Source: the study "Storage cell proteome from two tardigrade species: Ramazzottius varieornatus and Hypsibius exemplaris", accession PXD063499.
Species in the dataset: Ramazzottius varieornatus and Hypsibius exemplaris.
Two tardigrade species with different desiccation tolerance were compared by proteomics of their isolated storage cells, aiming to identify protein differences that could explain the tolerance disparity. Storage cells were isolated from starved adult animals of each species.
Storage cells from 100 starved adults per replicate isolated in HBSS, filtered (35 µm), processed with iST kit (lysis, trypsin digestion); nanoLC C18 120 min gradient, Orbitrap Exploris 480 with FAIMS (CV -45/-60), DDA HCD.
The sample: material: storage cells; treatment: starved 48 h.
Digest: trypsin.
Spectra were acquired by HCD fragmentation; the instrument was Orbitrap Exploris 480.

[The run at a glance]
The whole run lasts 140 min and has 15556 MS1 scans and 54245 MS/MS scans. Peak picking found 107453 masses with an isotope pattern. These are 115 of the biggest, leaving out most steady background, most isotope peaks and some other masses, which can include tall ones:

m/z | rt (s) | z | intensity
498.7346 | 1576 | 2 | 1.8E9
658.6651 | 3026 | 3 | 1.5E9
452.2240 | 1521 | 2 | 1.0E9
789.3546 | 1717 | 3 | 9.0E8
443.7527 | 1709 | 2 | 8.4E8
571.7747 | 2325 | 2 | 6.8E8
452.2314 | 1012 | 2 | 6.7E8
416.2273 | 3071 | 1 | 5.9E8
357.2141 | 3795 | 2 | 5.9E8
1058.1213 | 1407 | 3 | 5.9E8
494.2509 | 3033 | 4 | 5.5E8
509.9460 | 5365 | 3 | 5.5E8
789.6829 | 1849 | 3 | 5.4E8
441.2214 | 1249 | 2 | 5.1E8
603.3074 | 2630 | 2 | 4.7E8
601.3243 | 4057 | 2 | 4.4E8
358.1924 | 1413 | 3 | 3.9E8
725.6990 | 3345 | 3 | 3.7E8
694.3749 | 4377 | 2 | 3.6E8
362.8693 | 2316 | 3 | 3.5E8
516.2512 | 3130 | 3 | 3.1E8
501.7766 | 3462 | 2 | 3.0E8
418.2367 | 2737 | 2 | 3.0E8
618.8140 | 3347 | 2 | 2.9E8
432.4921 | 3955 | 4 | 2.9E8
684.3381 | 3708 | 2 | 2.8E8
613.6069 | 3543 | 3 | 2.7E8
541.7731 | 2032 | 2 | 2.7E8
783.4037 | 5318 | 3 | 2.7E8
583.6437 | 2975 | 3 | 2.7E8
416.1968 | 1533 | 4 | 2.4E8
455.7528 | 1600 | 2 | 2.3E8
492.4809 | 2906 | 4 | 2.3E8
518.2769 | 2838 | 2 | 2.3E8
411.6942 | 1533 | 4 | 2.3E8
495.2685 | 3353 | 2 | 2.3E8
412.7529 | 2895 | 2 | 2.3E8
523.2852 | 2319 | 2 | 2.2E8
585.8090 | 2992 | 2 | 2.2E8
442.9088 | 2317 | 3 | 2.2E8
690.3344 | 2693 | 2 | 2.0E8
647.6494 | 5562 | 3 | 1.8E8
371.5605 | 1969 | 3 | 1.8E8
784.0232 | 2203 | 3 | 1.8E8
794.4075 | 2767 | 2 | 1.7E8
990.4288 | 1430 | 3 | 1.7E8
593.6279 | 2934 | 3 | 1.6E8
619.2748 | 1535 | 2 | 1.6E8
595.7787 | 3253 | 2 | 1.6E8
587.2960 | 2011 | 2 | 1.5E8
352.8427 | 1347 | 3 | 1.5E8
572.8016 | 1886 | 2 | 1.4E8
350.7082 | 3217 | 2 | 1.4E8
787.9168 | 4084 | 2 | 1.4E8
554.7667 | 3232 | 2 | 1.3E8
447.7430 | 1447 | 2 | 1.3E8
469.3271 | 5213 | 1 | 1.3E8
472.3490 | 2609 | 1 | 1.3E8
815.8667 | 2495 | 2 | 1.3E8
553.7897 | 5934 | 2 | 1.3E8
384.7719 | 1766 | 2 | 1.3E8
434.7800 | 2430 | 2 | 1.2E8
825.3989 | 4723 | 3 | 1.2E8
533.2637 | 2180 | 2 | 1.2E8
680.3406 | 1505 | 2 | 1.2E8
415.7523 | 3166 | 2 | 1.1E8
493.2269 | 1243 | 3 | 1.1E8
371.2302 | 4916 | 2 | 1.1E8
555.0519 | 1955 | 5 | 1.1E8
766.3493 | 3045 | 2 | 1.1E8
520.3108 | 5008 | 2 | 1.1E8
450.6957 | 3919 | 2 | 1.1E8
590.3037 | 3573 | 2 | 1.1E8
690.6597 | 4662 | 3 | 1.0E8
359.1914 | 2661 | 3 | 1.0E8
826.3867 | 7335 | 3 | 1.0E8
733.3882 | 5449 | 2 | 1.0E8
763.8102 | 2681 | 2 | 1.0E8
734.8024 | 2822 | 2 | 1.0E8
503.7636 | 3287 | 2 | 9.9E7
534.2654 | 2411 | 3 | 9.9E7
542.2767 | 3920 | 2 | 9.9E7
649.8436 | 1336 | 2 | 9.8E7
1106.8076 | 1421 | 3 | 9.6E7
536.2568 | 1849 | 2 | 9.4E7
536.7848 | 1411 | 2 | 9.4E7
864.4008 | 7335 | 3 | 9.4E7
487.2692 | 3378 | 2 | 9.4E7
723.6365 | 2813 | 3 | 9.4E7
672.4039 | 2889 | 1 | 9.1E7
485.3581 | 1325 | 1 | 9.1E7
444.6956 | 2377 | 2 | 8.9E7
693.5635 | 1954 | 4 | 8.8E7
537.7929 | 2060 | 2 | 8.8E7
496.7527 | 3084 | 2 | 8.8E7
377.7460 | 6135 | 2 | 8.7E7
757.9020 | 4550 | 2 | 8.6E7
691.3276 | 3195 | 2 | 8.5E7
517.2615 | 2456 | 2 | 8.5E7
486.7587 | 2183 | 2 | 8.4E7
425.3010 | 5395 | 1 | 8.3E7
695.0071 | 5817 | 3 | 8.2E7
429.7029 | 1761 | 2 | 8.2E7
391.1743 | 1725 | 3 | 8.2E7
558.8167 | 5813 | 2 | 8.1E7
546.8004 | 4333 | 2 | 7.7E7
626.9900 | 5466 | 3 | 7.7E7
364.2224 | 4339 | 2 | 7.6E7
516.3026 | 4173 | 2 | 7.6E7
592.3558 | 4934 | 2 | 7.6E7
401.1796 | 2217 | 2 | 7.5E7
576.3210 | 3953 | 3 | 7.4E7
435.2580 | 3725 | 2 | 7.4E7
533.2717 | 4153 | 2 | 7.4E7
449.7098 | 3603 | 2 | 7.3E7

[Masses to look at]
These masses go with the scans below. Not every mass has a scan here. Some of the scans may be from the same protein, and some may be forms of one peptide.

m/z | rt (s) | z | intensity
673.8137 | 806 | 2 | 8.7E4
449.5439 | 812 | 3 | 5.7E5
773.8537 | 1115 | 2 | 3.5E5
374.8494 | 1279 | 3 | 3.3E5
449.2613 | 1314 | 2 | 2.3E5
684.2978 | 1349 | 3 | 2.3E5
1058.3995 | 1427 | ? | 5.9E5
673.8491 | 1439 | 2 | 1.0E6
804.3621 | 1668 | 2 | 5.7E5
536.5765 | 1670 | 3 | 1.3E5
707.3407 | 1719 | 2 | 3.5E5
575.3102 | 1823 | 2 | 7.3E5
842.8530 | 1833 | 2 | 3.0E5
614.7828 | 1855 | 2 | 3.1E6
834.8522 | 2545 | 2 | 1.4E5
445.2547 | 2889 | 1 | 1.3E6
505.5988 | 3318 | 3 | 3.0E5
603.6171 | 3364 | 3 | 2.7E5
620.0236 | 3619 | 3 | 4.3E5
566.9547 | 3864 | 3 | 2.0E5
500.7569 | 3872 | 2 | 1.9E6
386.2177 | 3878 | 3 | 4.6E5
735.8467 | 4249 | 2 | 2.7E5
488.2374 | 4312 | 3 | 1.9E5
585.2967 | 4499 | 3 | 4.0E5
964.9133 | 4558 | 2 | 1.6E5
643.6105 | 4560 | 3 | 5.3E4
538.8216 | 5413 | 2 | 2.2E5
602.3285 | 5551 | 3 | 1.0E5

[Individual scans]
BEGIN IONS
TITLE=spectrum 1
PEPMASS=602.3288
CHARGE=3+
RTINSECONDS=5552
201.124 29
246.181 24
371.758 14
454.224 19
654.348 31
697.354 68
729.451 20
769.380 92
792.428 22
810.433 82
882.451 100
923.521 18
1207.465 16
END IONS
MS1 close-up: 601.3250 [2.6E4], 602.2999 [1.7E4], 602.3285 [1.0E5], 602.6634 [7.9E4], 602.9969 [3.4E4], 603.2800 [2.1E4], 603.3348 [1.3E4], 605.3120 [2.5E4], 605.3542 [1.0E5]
Rank 1: DLKPENLLIDSTGYVK
Confidence: 0.90
Other possibilities: none found
Source protein: cAMP-dependent protein kinase (RvY_14973, A0A1D1VT87)
Fragment annotation: 201.124 a2; 246.181 y2; 654.348 y6; 697.354 b6; 769.380 y7; 792.428 b7-H2O; 810.433 b7; 882.451 y8; 923.521 b8

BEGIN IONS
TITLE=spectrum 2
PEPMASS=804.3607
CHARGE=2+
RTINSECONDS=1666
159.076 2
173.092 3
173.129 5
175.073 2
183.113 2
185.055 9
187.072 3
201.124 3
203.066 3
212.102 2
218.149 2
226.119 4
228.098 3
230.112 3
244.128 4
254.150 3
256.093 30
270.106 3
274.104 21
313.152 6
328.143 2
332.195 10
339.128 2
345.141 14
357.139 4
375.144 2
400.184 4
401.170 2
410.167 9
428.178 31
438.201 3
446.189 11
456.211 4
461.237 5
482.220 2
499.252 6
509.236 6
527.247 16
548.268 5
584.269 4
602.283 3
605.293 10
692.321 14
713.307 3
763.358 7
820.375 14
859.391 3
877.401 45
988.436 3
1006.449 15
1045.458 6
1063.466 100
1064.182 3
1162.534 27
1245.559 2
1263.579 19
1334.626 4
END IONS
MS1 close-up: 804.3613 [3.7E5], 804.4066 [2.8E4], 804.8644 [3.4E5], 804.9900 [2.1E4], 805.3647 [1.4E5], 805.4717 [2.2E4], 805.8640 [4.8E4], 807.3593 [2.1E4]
Rank 1: DSAATVGEGGASGSEGGAK
Confidence: 0.99
Other possibilities: none found
Source protein: Damage suppressor protein (Dsup, P0DOW4)
Fragment annotation: 159.076 int(SA); 173.092 int(AT); 175.073 a2; 185.055 b2-H2O; 187.072 int(GE); 201.124 y2-NH3; 203.066 b2; 212.102 int(SAA-H2O); 218.149 y2; 226.119 int(AAT-H2O); 230.112 int(SAA); 244.128 int(AAT); 256.093 b3-H2O; 274.104 b3; 332.195 y4; 345.141 b4; 428.178 b5-H2O; 446.189 b5; 461.237 y5; 527.247 b6-H2O; 548.268 y6; 584.269 b7-H2O; 602.283 b7; 605.293 y7; 692.321 y8; 713.307 b8-H2O; 763.358 y9; 820.375 y10; 859.391 y11-H2O; 877.401 y11; 988.436 y12-H2O; 1006.449 y12; 1045.458 y13-H2O; 1063.466 y13; 1162.534 y14; 1245.559 y15-H2O; 1263.579 y15; 1334.626 y16

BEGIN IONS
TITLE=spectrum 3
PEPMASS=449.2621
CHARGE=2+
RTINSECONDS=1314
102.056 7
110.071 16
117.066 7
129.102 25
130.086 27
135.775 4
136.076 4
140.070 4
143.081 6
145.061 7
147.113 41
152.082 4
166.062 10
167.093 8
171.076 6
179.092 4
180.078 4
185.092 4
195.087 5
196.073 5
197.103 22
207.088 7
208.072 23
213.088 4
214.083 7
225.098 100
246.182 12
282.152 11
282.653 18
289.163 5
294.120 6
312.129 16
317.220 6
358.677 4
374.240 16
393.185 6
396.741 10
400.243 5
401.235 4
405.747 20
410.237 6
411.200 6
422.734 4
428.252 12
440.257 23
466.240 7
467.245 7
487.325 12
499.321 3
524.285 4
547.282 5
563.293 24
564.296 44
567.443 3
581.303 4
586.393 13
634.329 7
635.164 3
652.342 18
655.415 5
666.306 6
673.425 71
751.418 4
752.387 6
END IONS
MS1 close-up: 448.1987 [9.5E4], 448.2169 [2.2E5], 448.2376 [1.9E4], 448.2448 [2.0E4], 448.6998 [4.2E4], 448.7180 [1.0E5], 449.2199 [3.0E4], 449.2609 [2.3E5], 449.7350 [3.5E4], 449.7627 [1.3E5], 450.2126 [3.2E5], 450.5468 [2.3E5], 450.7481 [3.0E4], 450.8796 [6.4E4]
Rank 1: SHSVIGAVK
Confidence: 0.99
Other possibilities: none found
Source protein: Damage suppressor protein (Dsup, P0DOW4)
Fragment annotation: 110.071 imm(H); 129.102 y1-H2O; 130.086 y1-NH3; 147.113 y1; 197.103 a2; 207.088 b2-H2O; 225.098 b2; 246.182 y2; 282.152 b6-H2O²⁺; 294.120 b3-H2O; 312.129 b3; 317.220 y3; 374.240 y4; 393.185 b4-H2O; 396.741 y8-H2O²⁺; 405.747 y8²⁺; 411.200 b4; 440.257 p-H2O²⁺; 487.325 y5; 524.285 b5; 563.293 b6-H2O; 581.303 b6; 586.393 y6; 634.329 b7-H2O; 652.342 b7; 655.415 y7-H2O; 673.425 y7; 751.418 b8

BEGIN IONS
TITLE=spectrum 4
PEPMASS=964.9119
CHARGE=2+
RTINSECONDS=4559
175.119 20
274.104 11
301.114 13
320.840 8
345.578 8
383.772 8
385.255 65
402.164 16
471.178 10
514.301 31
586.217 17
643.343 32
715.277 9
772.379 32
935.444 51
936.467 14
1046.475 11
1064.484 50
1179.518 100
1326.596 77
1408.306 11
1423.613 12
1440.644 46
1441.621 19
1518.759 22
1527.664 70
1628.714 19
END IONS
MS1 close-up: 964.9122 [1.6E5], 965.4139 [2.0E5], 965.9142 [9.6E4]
Rank 1: GAGDTSNFDEYEEEPLR
Confidence: 0.99
Other possibilities: none found
Source protein: cAMP-dependent protein kinase (RvY_14973, A0A1D1VT87)
Fragment annotation: 175.119 y1; 274.104 int(GDT); 301.114 b4; 385.255 y3; 402.164 b5; 471.178 b6-H2O; 514.301 y4; 586.217 b7-NH3; 643.343 y5; 772.379 y6; 935.444 y7; 1046.475 y8-H2O; 1064.484 y8; 1179.518 y9; 1326.596 y10; 1423.613 y11-NH3; 1440.644 y11; 1527.664 y12; 1628.714 y13

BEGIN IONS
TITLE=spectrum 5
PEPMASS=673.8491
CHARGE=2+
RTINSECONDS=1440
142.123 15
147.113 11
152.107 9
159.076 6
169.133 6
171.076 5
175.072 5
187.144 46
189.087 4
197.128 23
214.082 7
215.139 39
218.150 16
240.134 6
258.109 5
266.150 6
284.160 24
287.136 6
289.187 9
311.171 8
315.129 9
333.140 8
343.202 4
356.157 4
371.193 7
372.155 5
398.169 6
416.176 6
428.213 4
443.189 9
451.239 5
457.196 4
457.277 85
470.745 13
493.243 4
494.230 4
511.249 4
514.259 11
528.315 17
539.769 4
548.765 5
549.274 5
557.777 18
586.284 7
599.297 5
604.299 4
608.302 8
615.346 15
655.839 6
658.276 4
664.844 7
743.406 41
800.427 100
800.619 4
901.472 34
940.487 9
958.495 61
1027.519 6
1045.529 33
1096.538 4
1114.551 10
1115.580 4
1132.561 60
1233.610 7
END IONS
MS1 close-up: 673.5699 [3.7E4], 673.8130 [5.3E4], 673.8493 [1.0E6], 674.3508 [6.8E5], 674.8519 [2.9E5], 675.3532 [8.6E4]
Rank 1: LTSSGTGAGSAPAAAK
Confidence: 0.99
Other possibilities: none found
Source protein: Damage suppressor protein (Dsup, P0DOW4)
Fragment annotation: 147.113 y1; 159.076 int(GT); 171.076 int(TS-H2O); 175.072 int(SS); 187.144 a2; 189.087 int(TS); 197.128 b2-H2O; 215.139 b2; 218.150 y2; 240.134 int(APA); 284.160 b3-H2O; 287.136 int(GTGA); 289.187 y3; 311.171 int(APAA); 333.140 int(TSSG); 343.202 y4-NH3; 371.193 b4-H2O; 428.213 b5-H2O; 451.239 y11²⁺; 457.277 y5; 470.745 y12-H2O²⁺; 514.259 y13-H2O²⁺; 528.315 y6; 557.777 y14-H2O²⁺; 586.284 b7-H2O; 604.299 b7; 608.302 y15-H2O²⁺; 615.346 y7; 664.844 p-H2O²⁺; 743.406 y9; 800.427 y10; 901.472 y11; 940.487 y12-H2O; 958.495 y12; 1027.519 y13-H2O; 1045.529 y13; 1114.551 y14-H2O; 1132.561 y14; 1233.610 y15

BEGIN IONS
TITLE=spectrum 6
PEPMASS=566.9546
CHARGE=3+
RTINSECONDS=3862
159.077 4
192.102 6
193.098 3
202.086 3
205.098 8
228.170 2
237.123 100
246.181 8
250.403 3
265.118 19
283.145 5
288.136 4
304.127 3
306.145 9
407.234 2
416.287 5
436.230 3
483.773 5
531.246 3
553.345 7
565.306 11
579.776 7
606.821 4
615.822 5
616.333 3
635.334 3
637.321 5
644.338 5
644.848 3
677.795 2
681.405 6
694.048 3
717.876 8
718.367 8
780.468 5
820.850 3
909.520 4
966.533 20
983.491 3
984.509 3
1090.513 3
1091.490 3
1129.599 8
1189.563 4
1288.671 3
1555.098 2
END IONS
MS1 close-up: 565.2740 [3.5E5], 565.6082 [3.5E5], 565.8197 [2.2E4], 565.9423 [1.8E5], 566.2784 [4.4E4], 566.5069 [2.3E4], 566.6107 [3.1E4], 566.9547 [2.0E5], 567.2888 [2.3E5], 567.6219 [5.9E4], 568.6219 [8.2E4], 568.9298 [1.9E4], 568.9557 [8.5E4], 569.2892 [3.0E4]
Rank 1: TYFGTYGEVQHAVVK
Confidence: 0.99
Other possibilities: none found
Source protein: RRM domain-containing protein (RvY_12685-1, A0A1D1VSZ3)
Fragment annotation: 159.077 int(GT); 205.098 int(FG); 228.170 y2-H2O; 237.123 a2; 246.181 y2; 265.118 b2; 288.136 int(FGT-H2O); 306.145 int(FGT); 416.287 y4; 436.230 int(VQHA); 483.773 y9²⁺; 553.345 y5; 565.306 y10²⁺; 606.821 y11-H2O²⁺; 615.822 y11²⁺; 635.334 y12-H2O²⁺; 644.338 y12²⁺; 677.795 b12²⁺; 681.405 y6; 717.876 y13²⁺; 780.468 y7; 909.520 y8; 966.533 y9; 1129.599 y10

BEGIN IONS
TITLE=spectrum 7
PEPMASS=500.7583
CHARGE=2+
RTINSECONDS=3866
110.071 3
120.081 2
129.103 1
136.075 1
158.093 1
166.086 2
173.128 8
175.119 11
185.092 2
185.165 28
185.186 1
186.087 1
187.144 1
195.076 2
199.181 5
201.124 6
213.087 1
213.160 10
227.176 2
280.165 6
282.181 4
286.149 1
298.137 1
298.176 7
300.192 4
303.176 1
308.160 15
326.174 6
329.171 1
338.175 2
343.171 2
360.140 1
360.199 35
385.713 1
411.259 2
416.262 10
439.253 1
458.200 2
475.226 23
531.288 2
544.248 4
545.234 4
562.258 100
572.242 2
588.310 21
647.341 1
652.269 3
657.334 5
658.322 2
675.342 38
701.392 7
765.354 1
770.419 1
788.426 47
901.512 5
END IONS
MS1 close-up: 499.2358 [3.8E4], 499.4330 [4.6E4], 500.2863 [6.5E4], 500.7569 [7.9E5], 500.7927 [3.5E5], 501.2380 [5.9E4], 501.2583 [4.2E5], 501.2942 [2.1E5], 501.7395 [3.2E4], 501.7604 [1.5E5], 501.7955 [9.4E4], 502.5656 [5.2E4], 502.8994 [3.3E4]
Rank 1: (-17.03)-QTILSDGQR
Confidence: 0.99
Other possibilities: none found
Source protein: Uncharacterized protein (RvY_14745-1, A0A1D1VSF0)
Fragment annotation: 158.093 y1-NH3; 173.128 int(LS-CO); 175.119 y1; 185.092 a2; 186.087 int(GQ); 195.076 b2-H2O; 199.181 int(IL-CO); 201.124 int(LS); 213.087 b2; 227.176 int(IL); 286.149 y2-NH3; 298.176 a3; 303.176 y2; 308.160 b3-H2O; 326.174 b3; 329.171 y6-H2O²⁺; 338.175 y6²⁺; 343.171 y3-NH3; 360.199 y3; 385.713 y7-H2O²⁺; 411.259 a4; 439.253 b4; 458.200 y4-NH3; 475.226 y4; 544.248 y5-H2O; 545.234 y5-NH3; 562.258 y5; 657.334 y6-H2O; 658.322 y6-NH3; 675.342 y6; 770.419 y7-H2O; 788.426 y7
Looks chimeric with: VLSIGDGIAR, charge 2, m/z 500.79; its peaks: 213.160 b2; 300.192 b3; 416.262 y4; 531.288 y5; 588.310 y6; 701.392 y7; 901.512 y9

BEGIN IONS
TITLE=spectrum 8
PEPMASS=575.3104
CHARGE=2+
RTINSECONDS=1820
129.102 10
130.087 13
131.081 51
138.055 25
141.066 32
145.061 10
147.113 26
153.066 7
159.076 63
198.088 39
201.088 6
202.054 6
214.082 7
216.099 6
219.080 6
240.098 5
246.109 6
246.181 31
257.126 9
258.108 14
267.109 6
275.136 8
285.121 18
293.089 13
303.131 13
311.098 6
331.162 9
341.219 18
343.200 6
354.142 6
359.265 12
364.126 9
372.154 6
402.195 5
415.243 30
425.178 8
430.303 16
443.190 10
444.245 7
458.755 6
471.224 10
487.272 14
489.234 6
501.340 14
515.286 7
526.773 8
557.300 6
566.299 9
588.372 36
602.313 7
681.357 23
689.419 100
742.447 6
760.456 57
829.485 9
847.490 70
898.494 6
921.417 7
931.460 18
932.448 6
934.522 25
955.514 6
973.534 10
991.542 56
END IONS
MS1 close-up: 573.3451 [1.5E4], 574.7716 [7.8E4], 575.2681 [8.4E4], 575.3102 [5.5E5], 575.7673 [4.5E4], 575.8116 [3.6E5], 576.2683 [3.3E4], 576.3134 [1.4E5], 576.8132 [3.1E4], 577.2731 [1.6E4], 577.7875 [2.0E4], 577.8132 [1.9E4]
Rank 1: GTGSSATSAAIVK
Confidence: 0.99
Other possibilities: none found
Source protein: Damage suppressor protein (Dsup, P0DOW4)
Fragment annotation: 129.102 y1-H2O; 130.087 y1-NH3; 131.081 a2; 141.066 b2-H2O; 145.061 int(GS); 147.113 y1; 159.076 b2; 198.088 b3-H2O; 216.099 b3; 246.109 int(TGS); 246.181 y2; 275.136 a4; 285.121 b4-H2O; 303.131 b4; 331.162 int(ATSA); 343.200 int(SAAI); 359.265 y3; 372.154 b5-H2O; 415.243 y9-H2O²⁺; 430.303 y4; 443.190 b6-H2O; 458.755 y10-H2O²⁺; 487.272 y11-H2O²⁺; 501.340 y5; 566.299 p-H2O²⁺; 588.372 y6; 689.419 y7; 742.447 y8-H2O; 760.456 y8; 829.485 y9-H2O; 847.490 y9; 934.522 y10; 973.534 y11-H2O; 991.542 y11

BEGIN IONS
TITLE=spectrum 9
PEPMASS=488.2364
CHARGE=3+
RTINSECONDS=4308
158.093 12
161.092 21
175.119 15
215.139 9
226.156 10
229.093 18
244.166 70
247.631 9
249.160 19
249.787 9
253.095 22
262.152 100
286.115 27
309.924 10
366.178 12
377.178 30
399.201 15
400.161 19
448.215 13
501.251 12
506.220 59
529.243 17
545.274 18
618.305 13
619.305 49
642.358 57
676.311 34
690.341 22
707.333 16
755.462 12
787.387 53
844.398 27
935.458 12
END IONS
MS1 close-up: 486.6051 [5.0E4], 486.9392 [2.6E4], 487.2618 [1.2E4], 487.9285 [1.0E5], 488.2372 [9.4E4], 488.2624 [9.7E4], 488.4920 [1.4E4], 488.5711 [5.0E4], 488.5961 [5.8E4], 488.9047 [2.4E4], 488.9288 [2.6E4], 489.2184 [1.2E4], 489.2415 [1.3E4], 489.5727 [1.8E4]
Rank 1: YLDHFPALEDSR
Confidence: 0.99
Other possibilities: none found
Source protein: Uncharacterized protein (RvY_05197-1, A0A1D1UU95)
Fragment annotation: 158.093 y1-NH3; 175.119 y1; 249.160 a2; 253.095 int(DH); 262.152 y2; 366.178 int(LDH); 377.178 y3; 400.161 int(DHF); 506.220 y4; 529.243 b4; 619.305 y5; 676.311 b5; 690.341 y6; 787.387 y7; 844.398 b7

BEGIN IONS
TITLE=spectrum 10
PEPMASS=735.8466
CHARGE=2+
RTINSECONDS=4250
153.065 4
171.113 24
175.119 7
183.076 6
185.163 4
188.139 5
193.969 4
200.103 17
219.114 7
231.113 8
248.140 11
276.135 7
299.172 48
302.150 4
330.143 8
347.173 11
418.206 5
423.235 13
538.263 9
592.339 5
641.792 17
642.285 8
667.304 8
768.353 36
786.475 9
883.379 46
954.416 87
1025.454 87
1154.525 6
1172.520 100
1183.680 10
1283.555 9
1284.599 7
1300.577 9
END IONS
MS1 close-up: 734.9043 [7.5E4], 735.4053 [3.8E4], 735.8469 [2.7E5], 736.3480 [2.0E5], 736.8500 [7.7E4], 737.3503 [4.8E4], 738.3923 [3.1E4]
Rank 1: VAQFAADTEDFTR
Confidence: 0.99
Other possibilities: none found
Source protein: Uncharacterized protein (RvY_05197-1, A0A1D1UU95)
Fragment annotation: 171.113 b2; 175.119 y1; 200.103 int(AQ); 219.114 int(FA); 248.140 int(QF-CO); 276.135 int(QF); 299.172 b3; 347.173 int(AQF); 418.206 int(AQFA); 423.235 y3; 538.263 y4; 641.792 y11-H2O²⁺; 642.285 y11-NH3²⁺; 667.304 y5; 768.353 y6; 883.379 y7; 954.416 y8; 1025.454 y9; 1172.520 y10; 1283.555 y11-NH3; 1300.577 y11

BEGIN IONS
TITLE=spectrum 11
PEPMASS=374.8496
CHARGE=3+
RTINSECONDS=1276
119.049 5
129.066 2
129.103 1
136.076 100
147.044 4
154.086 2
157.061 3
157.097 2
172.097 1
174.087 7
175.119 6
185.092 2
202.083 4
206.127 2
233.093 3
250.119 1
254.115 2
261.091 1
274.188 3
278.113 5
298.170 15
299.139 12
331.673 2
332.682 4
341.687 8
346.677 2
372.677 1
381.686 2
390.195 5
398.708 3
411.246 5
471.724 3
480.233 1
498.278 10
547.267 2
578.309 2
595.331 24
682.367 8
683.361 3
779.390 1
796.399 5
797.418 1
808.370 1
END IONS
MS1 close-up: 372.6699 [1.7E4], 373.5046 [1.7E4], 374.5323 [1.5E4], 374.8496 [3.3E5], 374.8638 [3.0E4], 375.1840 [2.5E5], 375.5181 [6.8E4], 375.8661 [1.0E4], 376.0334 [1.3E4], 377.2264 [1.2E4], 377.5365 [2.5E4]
Rank 1: YYNSPSHVR
Confidence: 0.99
Other possibilities: none found
Source protein: KOW domain-containing protein (RvY_15405-1, A0A1D1VUT9)
Fragment annotation: 136.076 imm(Y); 157.097 int(SP-CO); 174.087 int(NS-CO); 175.119 y1; 185.092 int(SP); 202.083 int(NS); 206.127 y3²⁺; 250.119 int(YN-CO); 274.188 y2; 278.113 int(YN); 298.170 y5²⁺; 299.139 a2; 332.682 y6-H2O²⁺; 341.687 y6²⁺; 390.195 y7-NH3²⁺; 398.708 y7²⁺; 411.246 y3; 471.724 y8-NH3²⁺; 498.278 y4; 578.309 y5-NH3; 595.331 y5; 682.367 y6; 796.399 y7

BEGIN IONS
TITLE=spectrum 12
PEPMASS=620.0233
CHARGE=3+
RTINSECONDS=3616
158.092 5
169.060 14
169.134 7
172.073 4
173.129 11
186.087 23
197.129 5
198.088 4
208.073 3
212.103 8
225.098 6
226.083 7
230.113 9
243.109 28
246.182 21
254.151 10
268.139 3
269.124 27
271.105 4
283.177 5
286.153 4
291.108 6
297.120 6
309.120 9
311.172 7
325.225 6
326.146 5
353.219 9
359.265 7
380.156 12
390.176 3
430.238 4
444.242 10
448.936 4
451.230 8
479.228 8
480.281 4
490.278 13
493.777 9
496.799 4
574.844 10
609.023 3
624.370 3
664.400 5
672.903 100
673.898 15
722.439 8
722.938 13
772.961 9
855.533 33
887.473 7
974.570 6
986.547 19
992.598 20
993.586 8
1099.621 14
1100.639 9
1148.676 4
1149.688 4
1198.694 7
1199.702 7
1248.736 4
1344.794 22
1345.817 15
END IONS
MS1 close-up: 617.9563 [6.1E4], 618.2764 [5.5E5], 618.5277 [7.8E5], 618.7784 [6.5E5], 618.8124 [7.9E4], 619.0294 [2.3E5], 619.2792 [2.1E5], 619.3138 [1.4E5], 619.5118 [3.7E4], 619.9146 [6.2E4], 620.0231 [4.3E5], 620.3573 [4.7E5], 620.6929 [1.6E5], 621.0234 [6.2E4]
Rank 1: ANGATVPVGVHPSNVVIVK
Confidence: 0.99
Other possibilities: none found
Source protein: KOW domain-containing protein (RvY_15405-1, A0A1D1VUT9)
Fragment annotation: 158.092 a2; 169.060 b2-NH3; 169.134 int(VP-CO); 172.073 int(NG); 186.087 b2; 197.129 int(VP); 212.103 int(GAT-H2O); 225.098 b3-H2O; 226.083 b3-NH3; 230.113 int(GAT); 243.109 b3; 246.182 y2; 254.151 int(PVG); 297.120 b4-NH3; 353.219 int(VPVG); 359.265 y3; 490.278 int(PVGVH); 496.799 y9²⁺; 574.844 y11²⁺; 624.370 y12²⁺; 672.903 y13²⁺; 722.439 y14²⁺; 722.938 y14²⁺ 13C; 772.961 y15²⁺; 855.533 y8; 974.570 y9-H2O; 992.598 y9; 1148.676 y11; 1149.688 y11 13C; 1344.794 y13

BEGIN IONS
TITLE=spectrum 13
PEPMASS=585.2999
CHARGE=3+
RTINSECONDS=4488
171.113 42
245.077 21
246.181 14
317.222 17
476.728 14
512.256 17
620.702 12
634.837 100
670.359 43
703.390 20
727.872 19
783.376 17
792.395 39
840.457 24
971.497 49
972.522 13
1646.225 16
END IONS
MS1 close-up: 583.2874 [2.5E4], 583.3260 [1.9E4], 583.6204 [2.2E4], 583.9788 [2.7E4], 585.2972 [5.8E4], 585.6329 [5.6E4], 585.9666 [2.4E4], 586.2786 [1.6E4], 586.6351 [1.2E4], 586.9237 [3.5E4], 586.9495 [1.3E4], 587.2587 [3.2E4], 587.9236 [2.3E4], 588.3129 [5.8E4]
Rank 1: AVEDAPSIMHTAVDAVK
Confidence: 0.99
Other possibilities: none found
Source protein: Damage suppressor protein (Dsup, P0DOW4)
Fragment annotation: 171.113 b2; 245.077 int(ED); 246.181 y2; 317.222 y3; 634.837 y12²⁺; 670.359 y13²⁺; 703.390 y7; 727.872 y14²⁺; 783.376 b8; 792.395 y15²⁺; 840.457 y8; 971.497 y9

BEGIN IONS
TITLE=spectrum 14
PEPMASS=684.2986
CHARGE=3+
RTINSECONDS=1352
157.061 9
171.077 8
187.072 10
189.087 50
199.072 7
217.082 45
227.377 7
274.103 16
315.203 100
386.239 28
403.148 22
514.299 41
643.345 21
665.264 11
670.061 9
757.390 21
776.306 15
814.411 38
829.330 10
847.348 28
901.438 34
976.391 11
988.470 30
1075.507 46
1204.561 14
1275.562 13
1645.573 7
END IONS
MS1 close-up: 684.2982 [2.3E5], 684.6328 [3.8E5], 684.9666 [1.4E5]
Rank 1: SEGETSGQAESSSGNEGAAPAK
Confidence: 0.99
Other possibilities: none found
Source protein: Damage suppressor protein (Dsup, P0DOW4)
Fragment annotation: 187.072 int(EG); 189.087 a2; 199.072 b2-H2O; 217.082 b2; 274.103 b3; 315.203 y3; 386.239 y4; 403.148 b4; 514.299 y6; 643.345 y7; 757.390 y8; 776.306 b8; 814.411 y9; 829.330 b9-H2O; 847.348 b9; 901.438 y10; 976.391 b10; 988.470 y11; 1075.507 y12; 1204.561 y13; 1275.562 y14

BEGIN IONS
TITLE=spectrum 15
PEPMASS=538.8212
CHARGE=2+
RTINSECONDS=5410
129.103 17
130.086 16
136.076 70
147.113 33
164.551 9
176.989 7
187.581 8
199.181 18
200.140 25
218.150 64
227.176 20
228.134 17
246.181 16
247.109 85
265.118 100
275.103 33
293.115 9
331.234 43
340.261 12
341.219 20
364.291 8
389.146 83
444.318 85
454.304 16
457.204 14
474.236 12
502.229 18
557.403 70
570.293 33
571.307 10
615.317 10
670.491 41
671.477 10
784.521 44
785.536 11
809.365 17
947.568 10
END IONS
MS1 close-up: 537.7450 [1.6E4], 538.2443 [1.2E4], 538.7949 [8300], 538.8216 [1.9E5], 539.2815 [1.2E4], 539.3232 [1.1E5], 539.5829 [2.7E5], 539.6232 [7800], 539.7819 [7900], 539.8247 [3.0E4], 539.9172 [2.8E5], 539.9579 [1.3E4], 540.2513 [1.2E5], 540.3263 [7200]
Rank 1: EYNLILLAK
Confidence: 0.99
Other possibilities: none found
Source protein: UBX domain-containing protein (RvY_08886-1, A0A1D1V9M0)
Fragment annotation: 129.103 y1-H2O; 130.086 y1-NH3; 136.076 imm(Y); 147.113 y1; 199.181 int(LI-CO); 200.140 y2-H2O; 218.150 y2; 227.176 int(LI); 228.134 int(NL); 265.118 a2; 275.103 b2-H2O; 293.115 b2; 331.234 y3; 340.261 int(LIL); 341.219 int(NLI); 389.146 b3-H2O; 444.318 y4; 454.304 int(NLIL); 502.229 b4-H2O; 557.403 y5; 615.317 b5-H2O; 670.491 y6; 784.521 y7

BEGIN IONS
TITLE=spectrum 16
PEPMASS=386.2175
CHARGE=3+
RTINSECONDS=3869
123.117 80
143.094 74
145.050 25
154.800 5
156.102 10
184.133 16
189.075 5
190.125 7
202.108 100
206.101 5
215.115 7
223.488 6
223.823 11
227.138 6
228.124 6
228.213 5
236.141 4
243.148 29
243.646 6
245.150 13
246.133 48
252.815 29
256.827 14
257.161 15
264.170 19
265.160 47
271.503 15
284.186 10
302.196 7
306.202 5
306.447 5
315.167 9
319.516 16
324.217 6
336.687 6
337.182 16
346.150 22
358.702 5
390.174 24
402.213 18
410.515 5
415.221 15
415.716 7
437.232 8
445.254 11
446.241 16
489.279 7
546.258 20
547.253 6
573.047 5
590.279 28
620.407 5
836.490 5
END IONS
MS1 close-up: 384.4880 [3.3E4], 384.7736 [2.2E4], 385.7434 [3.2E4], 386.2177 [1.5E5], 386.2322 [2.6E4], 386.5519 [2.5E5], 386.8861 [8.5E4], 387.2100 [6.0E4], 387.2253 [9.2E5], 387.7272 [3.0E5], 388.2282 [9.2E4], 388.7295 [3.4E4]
Rank 1: unidentified

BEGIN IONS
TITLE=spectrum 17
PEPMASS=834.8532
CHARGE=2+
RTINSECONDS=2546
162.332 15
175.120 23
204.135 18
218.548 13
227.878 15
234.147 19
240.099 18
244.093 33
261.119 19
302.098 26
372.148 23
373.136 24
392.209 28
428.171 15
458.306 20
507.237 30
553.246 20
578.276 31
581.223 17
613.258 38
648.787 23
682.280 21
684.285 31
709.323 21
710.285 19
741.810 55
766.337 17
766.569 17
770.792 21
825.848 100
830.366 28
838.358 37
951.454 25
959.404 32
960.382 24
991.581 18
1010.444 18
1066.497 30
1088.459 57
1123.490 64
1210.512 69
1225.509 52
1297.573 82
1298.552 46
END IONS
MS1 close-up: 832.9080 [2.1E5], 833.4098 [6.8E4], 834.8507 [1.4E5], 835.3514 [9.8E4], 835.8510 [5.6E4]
Rank 1: GGEQSSGDIEMADASSK
Confidence: 0.99
Other possibilities: none found
Source protein: Damage suppressor protein (Dsup, P0DOW4)
Fragment annotation: 234.147 y2; 244.093 b3; 372.148 b4; 392.209 y4; 507.237 y5; 553.246 y11-H2O²⁺; 578.276 y6; 709.323 y7; 825.848 p-H2O²⁺; 838.358 y8; 951.454 y9; 960.382 b10; 1123.490 y11; 1210.512 y12; 1297.573 y13

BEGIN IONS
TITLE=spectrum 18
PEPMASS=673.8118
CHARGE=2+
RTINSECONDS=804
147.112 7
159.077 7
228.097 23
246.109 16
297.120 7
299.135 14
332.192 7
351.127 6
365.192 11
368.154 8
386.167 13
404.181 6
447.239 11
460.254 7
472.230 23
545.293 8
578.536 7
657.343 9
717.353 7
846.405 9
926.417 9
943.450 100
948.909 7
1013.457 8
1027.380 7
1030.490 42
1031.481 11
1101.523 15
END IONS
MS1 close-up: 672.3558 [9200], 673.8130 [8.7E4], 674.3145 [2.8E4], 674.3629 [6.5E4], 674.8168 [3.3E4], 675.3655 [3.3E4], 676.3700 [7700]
Rank 1: SGTASPEEQQGQK
Confidence: 0.99
Other possibilities: none found
Source protein: Uncharacterized protein (RvY_05197-1, A0A1D1UU95)
Fragment annotation: 147.112 y1; 159.077 int(GT); 228.097 b3-H2O; 246.109 b3; 299.135 b4-H2O; 332.192 y3; 386.167 b5-H2O; 404.181 b5; 460.254 y4; 472.230 y8²⁺; 717.353 y6; 846.405 y7; 926.417 y8-NH3; 943.450 y8; 1013.457 y9-NH3; 1030.490 y9; 1101.523 y10

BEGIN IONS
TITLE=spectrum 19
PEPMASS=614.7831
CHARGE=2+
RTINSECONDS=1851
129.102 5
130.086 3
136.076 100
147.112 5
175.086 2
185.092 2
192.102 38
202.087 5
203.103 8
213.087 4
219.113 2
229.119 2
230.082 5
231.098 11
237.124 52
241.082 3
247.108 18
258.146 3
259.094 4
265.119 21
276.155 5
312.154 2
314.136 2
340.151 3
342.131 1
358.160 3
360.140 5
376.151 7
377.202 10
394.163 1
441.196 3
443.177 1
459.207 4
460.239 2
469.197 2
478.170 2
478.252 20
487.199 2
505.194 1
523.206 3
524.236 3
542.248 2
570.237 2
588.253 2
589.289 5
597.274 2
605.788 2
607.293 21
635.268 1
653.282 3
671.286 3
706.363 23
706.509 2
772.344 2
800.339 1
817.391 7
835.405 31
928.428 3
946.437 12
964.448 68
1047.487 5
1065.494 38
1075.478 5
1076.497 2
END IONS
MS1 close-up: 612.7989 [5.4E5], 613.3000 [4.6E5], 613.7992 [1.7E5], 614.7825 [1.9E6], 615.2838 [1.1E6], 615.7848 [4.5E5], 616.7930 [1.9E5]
Rank 1: YTEEVETTEK
Confidence: 0.99
Other possibilities: none found
Source protein: KOW domain-containing protein (RvY_15405-1, A0A1D1VUT9)
Fragment annotation: 129.102 y1-H2O; 130.086 y1-NH3; 136.076 imm(Y); 147.112 y1; 185.092 int(TT-H2O); 203.103 int(TT); 213.087 int(TE-H2O); 229.119 int(EV); 231.098 int(TE); 237.124 a2; 241.082 int(EE-H2O); 247.108 b2-H2O; 258.146 y2-H2O; 259.094 int(EE); 265.119 b2; 276.155 y2; 340.151 int(EEV-H2O); 342.131 int(TEE-H2O); 358.160 int(EEV); 360.140 int(TEE); 376.151 b3-H2O; 377.202 y3; 394.163 b3; 459.207 int(TEEV); 460.239 y4-H2O; 478.252 y4; 505.194 b4-H2O; 523.206 b4; 589.289 y5-H2O; 607.293 y5; 706.363 y6; 817.391 y7-H2O; 835.405 y7; 946.437 y8-H2O; 964.448 y8; 1047.487 y9-H2O; 1065.494 y9

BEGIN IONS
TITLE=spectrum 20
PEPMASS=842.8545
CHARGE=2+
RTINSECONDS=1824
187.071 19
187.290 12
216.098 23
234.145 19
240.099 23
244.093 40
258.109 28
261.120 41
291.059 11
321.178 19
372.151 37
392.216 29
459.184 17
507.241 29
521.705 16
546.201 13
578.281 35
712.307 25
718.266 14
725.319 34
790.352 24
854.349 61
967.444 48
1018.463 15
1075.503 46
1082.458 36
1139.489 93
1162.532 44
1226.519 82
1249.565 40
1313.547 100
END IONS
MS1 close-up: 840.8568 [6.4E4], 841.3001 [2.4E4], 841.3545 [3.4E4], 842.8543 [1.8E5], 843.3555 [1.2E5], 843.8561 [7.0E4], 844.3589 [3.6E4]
Relative to scan 17, this peptide measures about 16.00 Da heavier. Recurring here: that scan's b3, b4, y2, y4, y5 and y6. Moved by the same mass: scan 17's y7 to 725.319, y8 to 854.349, y9 to 967.444, y11 to 1139.489, y12 to 1226.519.
Rank 1: GGEQSSGDIEM(+15.99)ADASSK
Confidence: 0.99
Other possibilities: none found
Source protein: Damage suppressor protein (Dsup, P0DOW4)
Fragment annotation: 187.071 int(GE); 216.098 a3; 234.145 y2; 240.099 int(EQ-H2O); 244.093 b3; 258.109 int(EQ); 321.178 y3; 372.151 b4; 392.216 y4; 459.184 b5; 507.241 y5; 578.281 y6; 712.307 y14-H2O²⁺; 718.266 b8; 725.319 y7; 854.349 y8; 967.444 y9; 1018.463 y10-CH4SO; 1082.458 y10; 1139.489 y11; 1226.519 y12; 1313.547 y13

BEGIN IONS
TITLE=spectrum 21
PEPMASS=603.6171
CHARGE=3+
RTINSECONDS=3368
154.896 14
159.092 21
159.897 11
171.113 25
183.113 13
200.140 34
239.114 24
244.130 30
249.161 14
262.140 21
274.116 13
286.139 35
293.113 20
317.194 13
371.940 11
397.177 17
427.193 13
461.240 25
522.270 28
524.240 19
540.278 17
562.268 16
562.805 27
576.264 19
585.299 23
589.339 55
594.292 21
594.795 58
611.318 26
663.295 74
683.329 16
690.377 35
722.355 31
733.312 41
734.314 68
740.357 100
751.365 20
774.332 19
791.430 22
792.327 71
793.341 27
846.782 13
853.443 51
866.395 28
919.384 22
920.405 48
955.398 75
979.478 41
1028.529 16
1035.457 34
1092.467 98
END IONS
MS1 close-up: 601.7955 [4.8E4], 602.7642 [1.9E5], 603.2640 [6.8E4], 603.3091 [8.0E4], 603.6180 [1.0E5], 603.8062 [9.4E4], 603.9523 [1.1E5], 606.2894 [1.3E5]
Rank 1: THTSIAEIYESDAQDK with an M+1 precursor
Confidence: 0.99
Other possibilities: none found
Source protein: Uncharacterized protein (RvY_05197-1, A0A1D1UU95)
Fragment annotation: 239.114 b2; 244.130 y2-H2O; 262.140 y2; 427.193 b4; 461.240 y4; 522.270 b5-H2O; 540.278 b5; 576.264 y5; 611.318 b6; 663.295 y6; 722.355 b7-H2O; 740.357 b7; 774.332 y7-H2O; 853.443 b8; 955.398 y8

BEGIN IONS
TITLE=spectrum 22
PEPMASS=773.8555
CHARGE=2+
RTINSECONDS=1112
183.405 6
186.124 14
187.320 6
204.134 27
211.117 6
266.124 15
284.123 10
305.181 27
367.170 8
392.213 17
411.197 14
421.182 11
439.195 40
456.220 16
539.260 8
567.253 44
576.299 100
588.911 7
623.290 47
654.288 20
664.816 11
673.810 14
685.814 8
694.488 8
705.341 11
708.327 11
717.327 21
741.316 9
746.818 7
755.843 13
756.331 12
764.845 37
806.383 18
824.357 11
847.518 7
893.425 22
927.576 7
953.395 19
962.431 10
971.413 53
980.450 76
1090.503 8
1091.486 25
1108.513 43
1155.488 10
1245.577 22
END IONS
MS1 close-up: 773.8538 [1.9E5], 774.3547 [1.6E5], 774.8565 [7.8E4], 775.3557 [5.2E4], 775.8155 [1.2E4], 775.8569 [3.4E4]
Rank 1: (+42.01)-ASTHQSSTEPSSTGK
Confidence: 0.99
Other possibilities: none found
Source protein: Damage suppressor protein (Dsup, P0DOW4)
Fragment annotation: 186.124 y2-H2O; 204.134 y2; 266.124 int(HQ); 284.123 b3-H2O; 305.181 y3; 367.170 int(THQ); 392.213 y4; 411.197 a4; 421.182 b4-H2O; 439.195 b4; 539.260 a5; 567.253 b5; 576.299 y6; 623.290 y12²⁺; 654.288 b6; 664.816 y13-H2O²⁺; 673.810 y13²⁺; 705.341 y7; 708.327 y14-H2O²⁺; 717.327 y14²⁺; 741.316 b7; 764.845 p-H2O²⁺; 806.383 y8; 824.357 b8-H2O; 893.425 y9; 953.395 b9-H2O; 962.431 y10-H2O; 971.413 b9; 980.450 y10; 1090.503 y11-H2O; 1091.486 y11-NH3; 1108.513 y11; 1155.488 b11; 1245.577 y12

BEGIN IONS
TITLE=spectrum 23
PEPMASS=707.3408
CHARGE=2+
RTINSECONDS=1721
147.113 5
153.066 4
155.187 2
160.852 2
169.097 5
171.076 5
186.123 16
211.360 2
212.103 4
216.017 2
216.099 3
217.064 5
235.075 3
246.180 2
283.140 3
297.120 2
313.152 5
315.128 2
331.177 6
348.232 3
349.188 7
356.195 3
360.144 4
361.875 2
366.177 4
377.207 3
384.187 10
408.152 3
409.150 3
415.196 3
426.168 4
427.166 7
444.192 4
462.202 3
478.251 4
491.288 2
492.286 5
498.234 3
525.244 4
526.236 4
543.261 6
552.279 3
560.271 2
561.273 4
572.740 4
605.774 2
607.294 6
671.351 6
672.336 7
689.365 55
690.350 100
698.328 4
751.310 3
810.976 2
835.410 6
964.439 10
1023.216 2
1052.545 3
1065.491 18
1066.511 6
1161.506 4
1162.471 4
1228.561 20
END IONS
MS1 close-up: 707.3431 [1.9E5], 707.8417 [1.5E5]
Against scan 19, the neutral mass is about 185.12 Da heavier. The peaks in common include that scan's y1, y3, y4, y5, y7, y8 and y9.
Rank 1: GKYTEEVETTEK
Confidence: 0.99
Other possibilities: none found
Source protein: KOW domain-containing protein (RvY_15405-1, A0A1D1VUT9)
Fragment annotation: 147.113 y1; 169.097 b2-NH3; 186.123 b2; 331.177 b3-H2O; 349.188 b3; 377.207 y3; 478.251 y4; 561.273 b5-H2O; 605.774 y10-H2O²⁺; 607.294 y5; 698.328 p-H2O²⁺; 835.410 y7; 964.439 y8; 1065.491 y9; 1228.561 y10

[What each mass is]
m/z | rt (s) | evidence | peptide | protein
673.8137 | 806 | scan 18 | SGTASPEEQQGQK | Uncharacterized protein (A0A1D1UU95)
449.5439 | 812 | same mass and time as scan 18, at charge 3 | SGTASPEEQQGQK | Uncharacterized protein (A0A1D1UU95)
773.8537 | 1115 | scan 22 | (+42.01)-ASTHQSSTEPSSTGK | Dsup
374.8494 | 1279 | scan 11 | YYNSPSHVR | KOW domain-containing protein (A0A1D1VUT9)
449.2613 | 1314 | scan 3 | SHSVIGAVK | Dsup
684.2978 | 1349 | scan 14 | SEGETSGQAESSSGNEGAAPAK | Dsup
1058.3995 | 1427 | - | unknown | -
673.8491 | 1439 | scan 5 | LTSSGTGAGSAPAAAK | Dsup
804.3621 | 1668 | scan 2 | DSAATVGEGGASGSEGGAK | Dsup
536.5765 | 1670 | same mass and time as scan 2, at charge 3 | DSAATVGEGGASGSEGGAK | Dsup
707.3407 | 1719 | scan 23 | GKYTEEVETTEK | KOW domain-containing protein (A0A1D1VUT9)
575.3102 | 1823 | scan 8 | GTGSSATSAAIVK | Dsup
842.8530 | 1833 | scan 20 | GGEQSSGDIEM(+15.99)ADASSK | Dsup
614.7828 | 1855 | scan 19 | YTEEVETTEK | KOW domain-containing protein (A0A1D1VUT9)
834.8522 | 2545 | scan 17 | GGEQSSGDIEMADASSK | Dsup
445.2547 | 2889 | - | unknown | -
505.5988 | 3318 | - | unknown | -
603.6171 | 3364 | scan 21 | THTSIAEIYESDAQDK with an M+1 precursor | Uncharacterized protein (A0A1D1UU95)
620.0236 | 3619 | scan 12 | ANGATVPVGVHPSNVVIVK | KOW domain-containing protein (A0A1D1VUT9)
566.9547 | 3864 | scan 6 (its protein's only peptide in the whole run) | TYFGTYGEVQHAVVK | RRM domain-containing protein (A0A1D1VSZ3) (rests on one peptide)
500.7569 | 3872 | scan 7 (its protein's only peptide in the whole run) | (-17.03)-QTILSDGQR | Uncharacterized protein (A0A1D1VSF0) (rests on one peptide)
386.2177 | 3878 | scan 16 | unknown | -
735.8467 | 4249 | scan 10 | VAQFAADTEDFTR | Uncharacterized protein (A0A1D1UU95)
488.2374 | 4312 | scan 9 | YLDHFPALEDSR | Uncharacterized protein (A0A1D1UU95)
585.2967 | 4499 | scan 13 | AVEDAPSIMHTAVDAVK | Dsup
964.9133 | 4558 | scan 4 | GAGDTSNFDEYEEEPLR | cAMP-dependent protein kinase (A0A1D1VT87)
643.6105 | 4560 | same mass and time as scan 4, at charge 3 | GAGDTSNFDEYEEEPLR | cAMP-dependent protein kinase (A0A1D1VT87)
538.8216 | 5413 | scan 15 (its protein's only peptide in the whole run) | EYNLILLAK | UBX domain-containing protein (A0A1D1V9M0) (rests on one peptide)
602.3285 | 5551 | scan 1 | DLKPENLLIDSTGYVK | cAMP-dependent protein kinase (A0A1D1VT87)

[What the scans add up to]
- Scans 1 and 4: 2 peptides of cAMP-dependent protein kinase (RvY_14973, A0A1D1VT87). These scans cover residues 167-182 and 321-337 of its 351 residues.
- Scans 2, 3, 5, 8, 13, 14, 17, 20 and 22: 8 peptides of Damage suppressor protein (Dsup, P0DOW4). These scans cover residues 2-16, 40-52, 141-149, 162-178, 242-263, 300-316, 323-341 and 368-383 of its 445 residues.
- Scans 9, 10, 18 and 21: 4 peptides of Uncharacterized protein (RvY_05197-1, A0A1D1UU95). These scans cover residues 5-17, 129-144, 174-186 and 234-245 of its 299 residues.
- Scans 11, 12, 19 and 23: 4 peptides of KOW domain-containing protein (RvY_15405-1, A0A1D1VUT9). These scans cover residues 18-26, 90-108 and 135-146 of its 149 residues.